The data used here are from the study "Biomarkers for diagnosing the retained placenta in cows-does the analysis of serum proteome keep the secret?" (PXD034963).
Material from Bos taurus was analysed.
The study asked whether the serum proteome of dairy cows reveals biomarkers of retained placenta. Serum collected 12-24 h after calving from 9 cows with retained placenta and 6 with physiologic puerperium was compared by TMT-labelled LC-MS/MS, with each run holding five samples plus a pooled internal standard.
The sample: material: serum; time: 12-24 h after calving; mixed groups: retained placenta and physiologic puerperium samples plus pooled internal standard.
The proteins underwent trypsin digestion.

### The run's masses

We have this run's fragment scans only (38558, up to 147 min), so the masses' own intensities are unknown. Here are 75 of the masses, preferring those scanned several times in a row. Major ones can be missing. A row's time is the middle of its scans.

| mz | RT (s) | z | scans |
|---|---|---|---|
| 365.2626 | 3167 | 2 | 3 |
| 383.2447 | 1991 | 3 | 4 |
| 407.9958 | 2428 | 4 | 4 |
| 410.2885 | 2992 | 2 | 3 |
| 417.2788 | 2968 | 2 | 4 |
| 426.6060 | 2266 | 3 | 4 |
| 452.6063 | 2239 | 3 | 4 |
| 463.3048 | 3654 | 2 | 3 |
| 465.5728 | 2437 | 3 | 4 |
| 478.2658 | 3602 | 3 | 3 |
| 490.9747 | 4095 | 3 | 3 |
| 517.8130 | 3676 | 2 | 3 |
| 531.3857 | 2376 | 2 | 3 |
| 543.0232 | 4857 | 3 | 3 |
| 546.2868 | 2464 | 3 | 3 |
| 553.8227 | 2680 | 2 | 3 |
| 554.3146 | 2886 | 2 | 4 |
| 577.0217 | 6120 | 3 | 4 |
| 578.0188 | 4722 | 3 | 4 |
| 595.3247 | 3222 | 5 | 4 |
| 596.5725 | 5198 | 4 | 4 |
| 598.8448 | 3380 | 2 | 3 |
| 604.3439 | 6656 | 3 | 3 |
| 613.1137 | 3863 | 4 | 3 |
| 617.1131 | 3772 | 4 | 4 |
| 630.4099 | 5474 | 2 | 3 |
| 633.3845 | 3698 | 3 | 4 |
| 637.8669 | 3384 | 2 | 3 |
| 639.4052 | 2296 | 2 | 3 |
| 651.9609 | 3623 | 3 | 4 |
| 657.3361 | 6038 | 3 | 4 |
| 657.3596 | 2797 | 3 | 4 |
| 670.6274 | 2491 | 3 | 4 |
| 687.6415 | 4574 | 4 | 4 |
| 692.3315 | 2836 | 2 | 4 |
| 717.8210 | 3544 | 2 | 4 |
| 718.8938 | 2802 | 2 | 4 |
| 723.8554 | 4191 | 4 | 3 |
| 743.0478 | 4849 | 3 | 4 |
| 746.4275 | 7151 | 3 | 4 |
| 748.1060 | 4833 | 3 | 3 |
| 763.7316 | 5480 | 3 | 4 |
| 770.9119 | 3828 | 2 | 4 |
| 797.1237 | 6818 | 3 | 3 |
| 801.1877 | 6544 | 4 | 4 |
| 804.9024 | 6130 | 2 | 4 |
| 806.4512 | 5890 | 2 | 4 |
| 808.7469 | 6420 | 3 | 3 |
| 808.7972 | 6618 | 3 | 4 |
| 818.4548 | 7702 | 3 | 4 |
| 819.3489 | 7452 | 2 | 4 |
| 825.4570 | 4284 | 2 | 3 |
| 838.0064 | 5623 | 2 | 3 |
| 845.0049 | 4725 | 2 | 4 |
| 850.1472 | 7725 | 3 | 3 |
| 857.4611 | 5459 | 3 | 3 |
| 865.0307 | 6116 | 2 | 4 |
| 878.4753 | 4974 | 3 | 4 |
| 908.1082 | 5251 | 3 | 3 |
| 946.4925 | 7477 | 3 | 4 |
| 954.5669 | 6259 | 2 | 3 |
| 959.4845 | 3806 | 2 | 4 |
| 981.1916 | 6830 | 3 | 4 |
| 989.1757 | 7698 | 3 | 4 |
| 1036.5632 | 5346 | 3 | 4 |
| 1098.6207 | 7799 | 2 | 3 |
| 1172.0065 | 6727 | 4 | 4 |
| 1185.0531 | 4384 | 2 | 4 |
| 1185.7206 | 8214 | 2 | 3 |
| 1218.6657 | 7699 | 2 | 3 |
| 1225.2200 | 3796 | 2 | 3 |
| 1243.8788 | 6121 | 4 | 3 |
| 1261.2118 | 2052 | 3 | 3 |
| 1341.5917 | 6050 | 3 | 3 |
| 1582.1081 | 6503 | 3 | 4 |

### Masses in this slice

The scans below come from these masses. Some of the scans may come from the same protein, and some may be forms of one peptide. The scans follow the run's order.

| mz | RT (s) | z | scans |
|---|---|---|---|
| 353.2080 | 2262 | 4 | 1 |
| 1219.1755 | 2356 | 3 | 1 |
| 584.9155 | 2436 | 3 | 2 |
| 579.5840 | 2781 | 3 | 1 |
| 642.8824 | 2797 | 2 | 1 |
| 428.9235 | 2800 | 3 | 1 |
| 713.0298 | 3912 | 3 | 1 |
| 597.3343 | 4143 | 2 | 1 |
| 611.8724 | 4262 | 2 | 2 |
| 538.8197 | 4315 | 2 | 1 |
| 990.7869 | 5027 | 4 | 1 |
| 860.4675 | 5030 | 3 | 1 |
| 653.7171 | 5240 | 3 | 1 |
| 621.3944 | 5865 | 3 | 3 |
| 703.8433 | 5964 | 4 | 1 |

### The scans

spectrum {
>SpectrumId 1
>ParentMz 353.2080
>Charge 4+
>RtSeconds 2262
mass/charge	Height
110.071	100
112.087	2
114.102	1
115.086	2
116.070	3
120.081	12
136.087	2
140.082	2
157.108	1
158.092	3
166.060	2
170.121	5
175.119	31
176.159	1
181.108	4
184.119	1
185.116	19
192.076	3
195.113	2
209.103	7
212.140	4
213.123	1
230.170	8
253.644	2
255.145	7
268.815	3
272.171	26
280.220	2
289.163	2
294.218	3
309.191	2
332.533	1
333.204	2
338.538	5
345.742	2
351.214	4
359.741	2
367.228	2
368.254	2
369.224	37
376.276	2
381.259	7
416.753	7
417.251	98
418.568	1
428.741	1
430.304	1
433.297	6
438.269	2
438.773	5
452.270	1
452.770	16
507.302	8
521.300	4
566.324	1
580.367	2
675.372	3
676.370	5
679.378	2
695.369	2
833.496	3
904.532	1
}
Fragment ions: y1 = 175.119, y2 = 272.171, y3 = 369.224, y3²⁺ = 185.116, y4²⁺ = 253.644, y5²⁺ = 289.163, b1²⁺ = 294.218, b2²⁺ = 359.741, b3 = 833.496, b3²⁺ = 417.251, b4 = 904.532, b4²⁺ = 452.770, b5²⁺ = 521.300, y1-H2O = 157.108, y1-NH3 = 158.092, y2-NH3 = 255.145, y3-H2O = 351.214, internal AH-CO = 181.108, internal PP = 195.113, internal AH = 209.103, immonium H = 110.071, immonium R-NH3 = 112.087, whole tag = 230.170
Interpretation: (tmt)-K(tmt)MDAHPPR [0.99]
From: Gelsolin (GSN, Q3SX14)

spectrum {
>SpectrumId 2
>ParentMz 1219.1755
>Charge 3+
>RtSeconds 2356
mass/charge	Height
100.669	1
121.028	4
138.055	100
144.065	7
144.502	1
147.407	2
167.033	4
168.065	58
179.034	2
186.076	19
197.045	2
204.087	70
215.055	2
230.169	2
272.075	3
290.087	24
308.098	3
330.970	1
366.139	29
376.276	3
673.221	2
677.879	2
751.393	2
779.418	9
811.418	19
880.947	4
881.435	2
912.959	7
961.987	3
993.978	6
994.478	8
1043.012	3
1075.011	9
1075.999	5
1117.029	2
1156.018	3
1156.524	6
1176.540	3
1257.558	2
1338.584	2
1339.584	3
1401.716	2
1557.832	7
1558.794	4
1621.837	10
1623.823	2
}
Fragment ions: nothing assigned
Interpretation: not identified

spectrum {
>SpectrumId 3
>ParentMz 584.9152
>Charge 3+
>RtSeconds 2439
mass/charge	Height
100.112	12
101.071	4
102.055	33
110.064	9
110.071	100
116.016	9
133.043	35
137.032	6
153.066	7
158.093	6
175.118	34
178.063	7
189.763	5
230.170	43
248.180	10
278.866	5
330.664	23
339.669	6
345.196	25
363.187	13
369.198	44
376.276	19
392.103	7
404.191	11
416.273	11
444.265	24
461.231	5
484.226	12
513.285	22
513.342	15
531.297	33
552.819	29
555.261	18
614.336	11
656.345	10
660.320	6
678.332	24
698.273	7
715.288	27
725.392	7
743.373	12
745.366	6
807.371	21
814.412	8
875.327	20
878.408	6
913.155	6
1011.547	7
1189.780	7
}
Fragment ions: y1 = 175.118, y3 = 369.198, y4 = 484.226, y5 = 555.261, y6 = 715.288, y7 = 875.327, b1 = 345.196, b2 = 444.265, b3 = 531.297, b4 = 678.332, b5 = 807.371, b6 = 878.408, y1-NH3 = 158.093, b3-H2O = 513.285, b4-CH4SO = 614.336, b4-H2O = 660.320, b5-CH4SO = 743.373, b6-CH4SO = 814.412, a2 = 416.273, internal AC(cam)C(cam) = 392.103, immonium E = 102.055, immonium H = 110.071, immonium C(cam) = 133.043, whole tag = 230.170
Interpretation: (tmt)-DVSM(ox)EAC(cam)C(cam)ADGHR [0.99]
From: Fibulin-1 (FBLN1, A0AAA9TLZ1)

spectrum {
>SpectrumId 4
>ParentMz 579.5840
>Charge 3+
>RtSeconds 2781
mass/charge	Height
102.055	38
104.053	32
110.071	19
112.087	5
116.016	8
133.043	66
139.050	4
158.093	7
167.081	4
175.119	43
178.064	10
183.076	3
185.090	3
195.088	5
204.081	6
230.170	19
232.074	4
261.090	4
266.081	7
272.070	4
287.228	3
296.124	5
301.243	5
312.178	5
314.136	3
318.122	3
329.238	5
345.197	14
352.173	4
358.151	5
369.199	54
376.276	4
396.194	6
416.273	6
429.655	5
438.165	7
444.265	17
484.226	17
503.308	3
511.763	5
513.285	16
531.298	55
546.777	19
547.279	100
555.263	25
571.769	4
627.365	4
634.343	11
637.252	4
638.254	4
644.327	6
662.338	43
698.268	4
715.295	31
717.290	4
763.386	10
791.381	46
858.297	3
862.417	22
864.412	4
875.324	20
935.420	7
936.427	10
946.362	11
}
Relative to scan 3, the neutral mass is about 15.99 Da lighter. The peaks in common include that scan's b2, b3, y1, y3, y4, y5, y6 and y7. Moved by the same mass: scan 3's b4 to 662.338, b5 to 791.381, b6 to 862.417.
Fragment ions: y1 = 175.119, y2 = 312.178, y3 = 369.199, y4 = 484.226, y5 = 555.263, y6 = 715.295, y6²⁺ = 358.151, y7 = 875.324, y7²⁺ = 438.165, y8 = 946.362, b1 = 345.197, b2 = 444.265, b3 = 531.298, b4 = 662.338, b5 = 791.381, b6 = 862.417, y1-NH3 = 158.093, y3-NH3 = 352.173, y6-NH3 = 698.268, y7-NH3 = 858.297, y7-NH3²⁺ = 429.655, b3-H2O = 513.285, b4-H2O = 644.327, a2 = 416.273, a4 = 634.343, a5 = 763.386, internal GH = 195.088, internal AC(cam)-CO = 204.081, internal AC(cam) = 232.074, internal ME = 261.090, immonium E = 102.055, immonium M = 104.053, immonium H = 110.071, immonium R-NH3 = 112.087, immonium C(cam) = 133.043, whole tag = 230.170
Interpretation: (tmt)-DVSMEAC(cam)C(cam)ADGHR [0.99]
From: Fibulin-1 (FBLN1, A0AAA9TLZ1)

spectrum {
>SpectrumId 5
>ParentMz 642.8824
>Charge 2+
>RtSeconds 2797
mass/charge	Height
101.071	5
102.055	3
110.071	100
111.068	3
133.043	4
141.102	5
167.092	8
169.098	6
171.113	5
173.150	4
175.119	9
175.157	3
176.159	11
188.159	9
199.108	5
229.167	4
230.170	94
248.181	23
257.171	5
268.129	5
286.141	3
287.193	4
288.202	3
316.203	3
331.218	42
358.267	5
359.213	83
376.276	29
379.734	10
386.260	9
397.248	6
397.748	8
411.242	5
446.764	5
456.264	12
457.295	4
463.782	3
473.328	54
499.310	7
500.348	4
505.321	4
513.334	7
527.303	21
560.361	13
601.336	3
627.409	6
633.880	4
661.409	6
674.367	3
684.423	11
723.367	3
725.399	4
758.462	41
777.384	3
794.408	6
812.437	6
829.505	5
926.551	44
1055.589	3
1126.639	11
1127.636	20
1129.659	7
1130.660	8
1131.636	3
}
Fragment ions: y1 = 376.276, y2 = 473.328, y3 = 560.361, y4 = 661.409, y5 = 758.462, y5²⁺ = 379.734, y6 = 829.505, y7 = 926.551, y7²⁺ = 463.782, b1 = 359.213, b2 = 456.264, b3 = 527.303, b5 = 725.399, b6 = 812.437, y1-H2O = 358.267, a1 = 331.218, a3 = 499.310, precursor-H2O²⁺ = 633.880, internal PA-CO = 141.102, internal PA = 169.098, internal PT-CO = 171.113, internal PT = 199.108, internal PTS-H2O = 268.129, internal PTS = 286.141, immonium E = 102.055, whole tag = 230.170
Interpretation: (tmt)-EPAPTSPK(tmt) [0.99]
From: Proteoglycan 4 (PRG4, G3MYM8)

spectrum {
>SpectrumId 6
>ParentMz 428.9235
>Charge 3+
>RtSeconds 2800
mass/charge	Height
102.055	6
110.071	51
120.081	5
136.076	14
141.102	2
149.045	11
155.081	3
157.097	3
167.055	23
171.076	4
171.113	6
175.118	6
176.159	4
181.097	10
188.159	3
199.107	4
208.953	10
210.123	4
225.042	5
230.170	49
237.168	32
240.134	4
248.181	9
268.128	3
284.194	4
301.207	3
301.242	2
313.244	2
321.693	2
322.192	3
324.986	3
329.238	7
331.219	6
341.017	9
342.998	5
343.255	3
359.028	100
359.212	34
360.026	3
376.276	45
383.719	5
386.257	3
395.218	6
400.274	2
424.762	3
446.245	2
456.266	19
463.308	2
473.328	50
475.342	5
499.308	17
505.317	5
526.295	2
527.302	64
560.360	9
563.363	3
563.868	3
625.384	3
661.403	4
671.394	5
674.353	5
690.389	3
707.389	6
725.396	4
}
The same neutral mass as scan 5, in a different charge state and at about the same time. The peaks in common include that scan's b1, b2, b3, b5, y1, y2, y3 and y4.
Fragment ions: y1 = 376.276, y2 = 473.328, y2²⁺ = 237.168, y3 = 560.360, y4 = 661.403, b1 = 359.212, b2 = 456.266, b3 = 527.302, b5 = 725.396, b5-H2O = 707.389, a1 = 331.219, a3 = 499.308, immonium E = 102.055, whole tag = 230.170
Interpretation: (tmt)-EPAPTSPK(tmt) [0.99]
From: Proteoglycan 4 (PRG4, G3MYM8)

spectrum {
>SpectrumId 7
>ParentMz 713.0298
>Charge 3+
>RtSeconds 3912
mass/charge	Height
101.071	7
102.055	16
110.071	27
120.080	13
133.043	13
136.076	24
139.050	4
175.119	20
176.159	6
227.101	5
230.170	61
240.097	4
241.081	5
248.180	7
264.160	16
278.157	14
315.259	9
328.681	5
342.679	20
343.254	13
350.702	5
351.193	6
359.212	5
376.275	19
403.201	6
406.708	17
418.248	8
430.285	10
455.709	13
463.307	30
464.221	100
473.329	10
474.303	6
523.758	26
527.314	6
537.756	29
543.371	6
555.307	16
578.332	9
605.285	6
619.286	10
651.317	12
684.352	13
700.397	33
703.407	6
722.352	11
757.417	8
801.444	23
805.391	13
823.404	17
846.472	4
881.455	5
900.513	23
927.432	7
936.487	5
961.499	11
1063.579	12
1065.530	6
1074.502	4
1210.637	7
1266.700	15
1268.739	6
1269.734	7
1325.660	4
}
Fragment ions: y1 = 175.119, y4 = 474.303, y6 = 700.397, y6²⁺ = 350.702, y7 = 801.444, y8 = 900.513, y9 = 1063.579, y10 = 1210.637, y11 = 1325.660, b2 = 418.248, b3 = 555.307, b3²⁺ = 278.157, b4 = 684.352, b4²⁺ = 342.679, b5²⁺ = 406.708, b6 = 927.432, b6²⁺ = 464.221, b7 = 1074.502, b7²⁺ = 537.756, b8²⁺ = 619.286, b6-NH3²⁺ = 455.709, a3 = 527.314, internal PE = 227.101, immonium Q = 101.071, immonium E = 102.055, immonium H = 110.071, immonium F = 120.080, immonium Y = 136.076, whole tag = 230.170
Interpretation: (tmt)-STHEQDFYVTPETVVR [0.99]
From: Plasma serine protease inhibitor (SERPINA5, Q9N2I2)

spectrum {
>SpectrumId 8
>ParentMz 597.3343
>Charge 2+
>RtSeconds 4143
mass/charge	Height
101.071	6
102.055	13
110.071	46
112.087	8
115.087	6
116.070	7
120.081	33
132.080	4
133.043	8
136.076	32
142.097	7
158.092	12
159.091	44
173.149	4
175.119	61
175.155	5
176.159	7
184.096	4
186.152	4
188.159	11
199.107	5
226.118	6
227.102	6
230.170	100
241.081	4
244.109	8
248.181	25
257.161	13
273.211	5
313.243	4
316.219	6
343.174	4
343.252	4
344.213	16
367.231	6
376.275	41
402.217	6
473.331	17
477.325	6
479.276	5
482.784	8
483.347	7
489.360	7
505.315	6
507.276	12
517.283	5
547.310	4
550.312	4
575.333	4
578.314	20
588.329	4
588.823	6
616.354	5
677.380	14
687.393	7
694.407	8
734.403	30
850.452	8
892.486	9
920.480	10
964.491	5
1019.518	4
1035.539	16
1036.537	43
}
Fragment ions: y1 = 175.119, y4 = 517.283, y5 = 616.354, y6 = 687.393, y7 = 850.452, b1 = 344.213, b2 = 507.276, b3 = 578.314, b4 = 677.380, b5 = 734.403, b6 = 920.480, y1-NH3 = 158.092, y2-NH3 = 257.161, a1 = 316.219, a2 = 479.276, a3 = 550.312, a6 = 892.486, precursor-H2O²⁺ = 588.329, precursor-NH3²⁺ = 588.823, internal VGW = 343.174, immonium R-NH3 = 112.087, immonium Y = 136.076, immonium W = 159.091, whole tag = 230.170
Interpretation: (tmt)-NYAVGWVR [0.99]
From: Ig heavy chain variable region (A0A6B9SDY5)

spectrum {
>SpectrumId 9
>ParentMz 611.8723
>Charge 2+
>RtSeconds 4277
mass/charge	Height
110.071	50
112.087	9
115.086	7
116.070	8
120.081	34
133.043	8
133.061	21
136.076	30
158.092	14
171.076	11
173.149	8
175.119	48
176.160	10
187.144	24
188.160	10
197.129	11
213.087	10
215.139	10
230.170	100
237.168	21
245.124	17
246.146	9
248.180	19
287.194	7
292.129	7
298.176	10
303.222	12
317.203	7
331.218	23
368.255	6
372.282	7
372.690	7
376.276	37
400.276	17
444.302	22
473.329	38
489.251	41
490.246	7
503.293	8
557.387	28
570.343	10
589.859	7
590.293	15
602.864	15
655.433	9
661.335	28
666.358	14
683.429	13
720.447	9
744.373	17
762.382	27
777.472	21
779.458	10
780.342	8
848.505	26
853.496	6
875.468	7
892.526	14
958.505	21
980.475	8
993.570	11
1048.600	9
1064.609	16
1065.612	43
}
Fragment ions: y1 = 175.119, y5 = 503.293, y6 = 666.358, y8 = 892.526, b1 = 331.218, b2 = 444.302, b3 = 557.387, b4 = 720.447, b5 = 777.472, b6 = 848.505, y1-NH3 = 158.092, y2-NH3 = 245.124, a1 = 303.222, precursor-H2O²⁺ = 602.864, internal YGA = 292.129, immonium R-NH3 = 112.087, immonium Y = 136.076, whole tag = 230.170
Interpretation: (tmt)-TLIYGALSR [0.75]

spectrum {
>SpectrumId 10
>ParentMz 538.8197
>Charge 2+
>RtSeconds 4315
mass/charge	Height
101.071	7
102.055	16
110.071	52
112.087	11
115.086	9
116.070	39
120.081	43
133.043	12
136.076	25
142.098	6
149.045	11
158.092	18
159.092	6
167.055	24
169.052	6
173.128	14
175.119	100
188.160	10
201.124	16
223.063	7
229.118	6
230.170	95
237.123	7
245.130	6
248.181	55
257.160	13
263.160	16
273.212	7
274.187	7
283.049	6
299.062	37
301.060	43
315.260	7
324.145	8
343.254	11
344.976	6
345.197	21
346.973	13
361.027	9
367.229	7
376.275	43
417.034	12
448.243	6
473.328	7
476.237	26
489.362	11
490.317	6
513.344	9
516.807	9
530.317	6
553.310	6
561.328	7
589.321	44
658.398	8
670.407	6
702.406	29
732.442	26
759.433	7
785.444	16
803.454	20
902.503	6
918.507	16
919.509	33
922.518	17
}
Fragment ions: y1 = 175.119, y2 = 274.187, y6 = 732.442, b1 = 345.197, b2 = 476.237, b3 = 589.321, b4 = 702.406, b5 = 803.454, y1-NH3 = 158.092, y2-NH3 = 257.160, b5-H2O = 785.444, a2 = 448.243, a3 = 561.328, immonium R-NH3 = 112.087, whole tag = 230.170
Interpretation: (tmt)-DMLLTVR [0.99]
From: Fibulin-1 (FBLN1, A0AAA9TLZ1)

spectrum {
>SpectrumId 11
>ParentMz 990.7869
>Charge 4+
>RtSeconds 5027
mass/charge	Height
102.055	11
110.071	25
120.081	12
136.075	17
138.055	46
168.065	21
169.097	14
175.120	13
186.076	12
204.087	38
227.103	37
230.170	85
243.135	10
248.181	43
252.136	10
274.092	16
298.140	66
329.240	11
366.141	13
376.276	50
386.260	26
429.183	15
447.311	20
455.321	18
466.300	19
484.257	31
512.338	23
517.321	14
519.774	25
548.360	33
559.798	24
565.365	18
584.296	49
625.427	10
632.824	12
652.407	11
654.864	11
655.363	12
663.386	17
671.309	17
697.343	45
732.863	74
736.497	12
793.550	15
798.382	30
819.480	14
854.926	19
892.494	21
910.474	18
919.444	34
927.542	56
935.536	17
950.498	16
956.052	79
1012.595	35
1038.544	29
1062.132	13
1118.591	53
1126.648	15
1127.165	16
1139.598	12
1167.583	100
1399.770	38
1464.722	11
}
Fragment ions: y1 = 376.276, y2 = 447.311, y3 = 548.360, y4 = 663.386, y7 = 950.498, y9 = 1118.591, y9²⁺ = 559.798, y12 = 1399.770, y14²⁺ = 927.542, y15²⁺ = 956.052, y16²⁺ = 1012.595, y17²⁺ = 1062.132, y18²⁺ = 1126.648, b1 = 329.240, b2 = 466.300, b3 = 565.365, b7²⁺ = 484.257, b8 = 1038.544, b8²⁺ = 519.774, b9 = 1167.583, b9²⁺ = 584.296, b10²⁺ = 632.824, b11²⁺ = 697.343, b12 = 1464.722, b12²⁺ = 732.863, b13²⁺ = 798.382, b14²⁺ = 854.926, b15²⁺ = 919.444, a9 = 1139.598, internal PA = 169.097, internal EP = 227.103, internal LE = 243.135, internal AEP = 298.140, internal PEAM = 429.183, internal PK(tmt) = 455.321, internal GPK(tmt) = 512.338, internal LGPK(tmt) = 625.427, internal PEAMLE = 671.309, internal PK(tmt)PAL = 736.497, immonium E = 102.055, immonium H = 110.071, whole tag = 230.170
Interpretation: (tmt)-VHVSEEGAEPEAMLEVLGPK(tmt)PALPAGTEDTAK(tmt) [0.99]
From: Gelsolin (GSN, Q3SX14)

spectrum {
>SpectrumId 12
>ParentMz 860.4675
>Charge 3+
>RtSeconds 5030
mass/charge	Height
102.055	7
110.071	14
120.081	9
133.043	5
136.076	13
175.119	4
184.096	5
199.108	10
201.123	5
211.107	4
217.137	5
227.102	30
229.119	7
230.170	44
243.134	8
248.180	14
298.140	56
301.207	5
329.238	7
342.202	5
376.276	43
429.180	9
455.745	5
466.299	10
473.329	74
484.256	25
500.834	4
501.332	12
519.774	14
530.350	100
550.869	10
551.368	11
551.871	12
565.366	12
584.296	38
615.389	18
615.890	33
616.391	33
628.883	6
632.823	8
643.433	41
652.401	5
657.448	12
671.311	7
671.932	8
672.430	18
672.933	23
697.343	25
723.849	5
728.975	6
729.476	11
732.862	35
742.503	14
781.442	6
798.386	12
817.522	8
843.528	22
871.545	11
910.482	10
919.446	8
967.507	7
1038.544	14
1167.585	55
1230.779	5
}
Relative to scan 11, this peptide measures about 1380.74 Da lighter. Recurring here: that scan's b9, b9²⁺, b10²⁺, b11²⁺, b12²⁺, b13²⁺, b15²⁺ and y1.
Fragment ions: y1 = 376.276, y2 = 473.329, y3 = 530.350, y4 = 643.433, y5 = 742.503, y6 = 871.545, b1 = 329.238, b2 = 466.299, b3 = 565.366, b4 = 652.401, b5 = 781.442, b6 = 910.482, b6²⁺ = 455.745, b7 = 967.507, b7²⁺ = 484.256, b8 = 1038.544, b8²⁺ = 519.774, b9 = 1167.585, b9²⁺ = 584.296, b10²⁺ = 632.823, b11²⁺ = 697.343, b12²⁺ = 732.862, b13²⁺ = 798.386, b15²⁺ = 919.446, internal EP-CO = 199.108, internal EV-CO = 201.123, internal EV-H2O = 211.107, internal EP = 227.102, internal EV = 229.119, internal LE = 243.134, internal AEP = 298.140, internal LEV = 342.202, internal PEAM = 429.180, internal PEAMLE = 671.311, immonium E = 102.055, immonium H = 110.071, whole tag = 230.170
Interpretation: (tmt)-VHVSEEGAEPEAMLEVLGPK(tmt) [0.99]
From: Gelsolin (GSN, Q3SX14)

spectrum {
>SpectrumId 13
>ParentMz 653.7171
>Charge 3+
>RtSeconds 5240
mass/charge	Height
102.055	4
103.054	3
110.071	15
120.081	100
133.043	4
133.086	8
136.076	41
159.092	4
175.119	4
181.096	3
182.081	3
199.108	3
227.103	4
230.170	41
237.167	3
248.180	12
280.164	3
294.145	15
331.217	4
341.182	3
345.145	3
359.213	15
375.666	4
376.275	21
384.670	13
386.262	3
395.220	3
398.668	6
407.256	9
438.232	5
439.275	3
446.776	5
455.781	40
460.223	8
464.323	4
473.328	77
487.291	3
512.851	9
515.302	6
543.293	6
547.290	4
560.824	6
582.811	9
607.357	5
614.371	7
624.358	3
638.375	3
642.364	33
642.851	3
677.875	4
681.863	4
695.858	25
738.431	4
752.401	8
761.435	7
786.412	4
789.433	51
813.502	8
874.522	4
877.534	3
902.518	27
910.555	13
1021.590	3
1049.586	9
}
Fragment ions: nothing assigned
Interpretation: not identified

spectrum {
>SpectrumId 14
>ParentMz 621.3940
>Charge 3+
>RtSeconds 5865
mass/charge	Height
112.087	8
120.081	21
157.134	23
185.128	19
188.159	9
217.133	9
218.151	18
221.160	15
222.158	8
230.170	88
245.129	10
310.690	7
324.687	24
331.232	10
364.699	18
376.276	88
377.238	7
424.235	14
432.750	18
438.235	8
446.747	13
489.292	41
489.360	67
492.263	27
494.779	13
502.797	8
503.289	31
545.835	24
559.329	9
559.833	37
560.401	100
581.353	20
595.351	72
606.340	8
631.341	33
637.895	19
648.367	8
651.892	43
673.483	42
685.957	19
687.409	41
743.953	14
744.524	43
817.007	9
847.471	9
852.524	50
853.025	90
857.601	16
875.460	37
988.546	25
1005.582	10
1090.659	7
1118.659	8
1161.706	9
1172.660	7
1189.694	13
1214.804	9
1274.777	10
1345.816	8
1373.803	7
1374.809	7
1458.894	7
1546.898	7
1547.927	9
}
Fragment ions: y1 = 376.276, y3 = 560.401, y4 = 673.483, b1 = 377.238, b6 = 1189.694, b6²⁺ = 595.351, b7²⁺ = 651.892, b9²⁺ = 743.953, b6-NH3 = 1172.660, a6 = 1161.706, immonium F = 120.081, whole tag = 230.170
Interpretation: (tmt)-FK(tmt)HGFNLLAK(tmt) [0.65]; else (tmt)-FK(tmt)HGFNLALK(tmt) [0.15]
The peaks leave doubt about the order of one residue pair.
From: Epidermal growth factor receptor kinase substrate 8 (EPS8, A0A3Q1M2P8), if the peptide is right

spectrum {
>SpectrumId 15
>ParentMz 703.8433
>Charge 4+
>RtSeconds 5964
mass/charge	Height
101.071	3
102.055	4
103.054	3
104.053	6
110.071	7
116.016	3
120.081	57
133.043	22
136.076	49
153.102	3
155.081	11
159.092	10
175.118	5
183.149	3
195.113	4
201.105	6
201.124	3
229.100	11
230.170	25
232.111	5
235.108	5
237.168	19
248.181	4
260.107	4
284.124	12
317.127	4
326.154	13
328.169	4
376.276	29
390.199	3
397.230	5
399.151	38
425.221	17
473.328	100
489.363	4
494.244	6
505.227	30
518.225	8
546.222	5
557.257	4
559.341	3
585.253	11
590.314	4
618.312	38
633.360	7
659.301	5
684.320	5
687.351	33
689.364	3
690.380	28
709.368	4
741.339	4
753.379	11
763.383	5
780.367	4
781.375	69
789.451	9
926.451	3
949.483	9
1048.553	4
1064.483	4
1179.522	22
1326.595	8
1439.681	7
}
Fragment ions: y1 = 376.276, y2 = 473.328, y2²⁺ = 237.168, y3 = 633.360, y4 = 690.380, y5 = 789.451, y6 = 949.483, y7 = 1048.553, y10²⁺ = 687.351, b1 = 390.199, b2 = 505.227, b3 = 618.312, b4 = 781.375, b7 = 1064.483, b8 = 1179.522, b9 = 1326.595, b10 = 1439.681, a3 = 590.314, a4 = 753.379, internal PG = 155.081, internal PP = 195.113, internal PM-CO = 201.105, internal PM = 229.100, internal VC(cam)-CO = 232.111, internal VC(cam) = 260.107, internal PGE = 284.124, internal C(cam)VG = 317.127, internal PPM = 326.154, internal PMV = 328.169, internal PGED = 399.151, internal PPMV = 425.221, internal PGEDF = 546.222, internal PPMVC(cam) = 585.253, internal PGEDFL = 659.301, internal PPMVC(cam)V = 684.320, immonium E = 102.055, immonium M = 104.053, immonium F = 120.081, immonium C(cam) = 133.043, immonium Y = 136.076, whole tag = 230.170
Interpretation: (tmt)-C(cam)DLYPGEDFLPPMVC(cam)VGC(cam)PK(tmt) [0.99]
From: Kininogen-2 (KNG2, P01045)

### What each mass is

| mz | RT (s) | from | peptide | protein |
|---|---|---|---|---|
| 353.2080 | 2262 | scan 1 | (tmt)-K(tmt)MDAHPPR | GSN |
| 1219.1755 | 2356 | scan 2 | unknown | - |
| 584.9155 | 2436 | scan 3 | (tmt)-DVSM(ox)EAC(cam)C(cam)ADGHR | FBLN1 |
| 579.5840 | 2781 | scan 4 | (tmt)-DVSMEAC(cam)C(cam)ADGHR | FBLN1 |
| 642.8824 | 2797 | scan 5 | (tmt)-EPAPTSPK(tmt) | PRG4 |
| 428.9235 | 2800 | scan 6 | (tmt)-EPAPTSPK(tmt) | PRG4 |
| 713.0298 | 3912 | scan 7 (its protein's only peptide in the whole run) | (tmt)-STHEQDFYVTPETVVR | SERPINA5 (rests on one peptide) |
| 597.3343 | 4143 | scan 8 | (tmt)-NYAVGWVR | Ig heavy chain variable region (A0A6B9SDY5) |
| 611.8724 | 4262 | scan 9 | (tmt)-TLIYGALSR (uncertain) | - |
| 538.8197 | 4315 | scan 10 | (tmt)-DMLLTVR | FBLN1 |
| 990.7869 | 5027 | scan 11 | (tmt)-VHVSEEGAEPEAMLEVLGPK(tmt)PALPAGTEDTAK(tmt) | GSN |
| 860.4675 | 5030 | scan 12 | (tmt)-VHVSEEGAEPEAMLEVLGPK(tmt) | GSN |
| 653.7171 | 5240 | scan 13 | unknown | - |
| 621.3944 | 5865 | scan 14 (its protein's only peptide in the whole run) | (tmt)-FK(tmt)HGFNLLAK(tmt) (uncertain) | EPS8, if the peptide is right (rests on one peptide) |
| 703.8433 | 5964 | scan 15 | (tmt)-C(cam)DLYPGEDFLPPMVC(cam)VGC(cam)PK(tmt) | KNG2 |

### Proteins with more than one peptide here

- Scans 1, 11 and 12: 3 peptides of Gelsolin (GSN, Q3SX14). These scans cover residues 207-238 and 610-617 of its 731 residues.
- Scans 3, 4 and 10: 2 peptides of Fibulin-1 (FBLN1, A0AAA9TLZ1). These scans cover residues 30-42 and 656-662 of its 686 residues.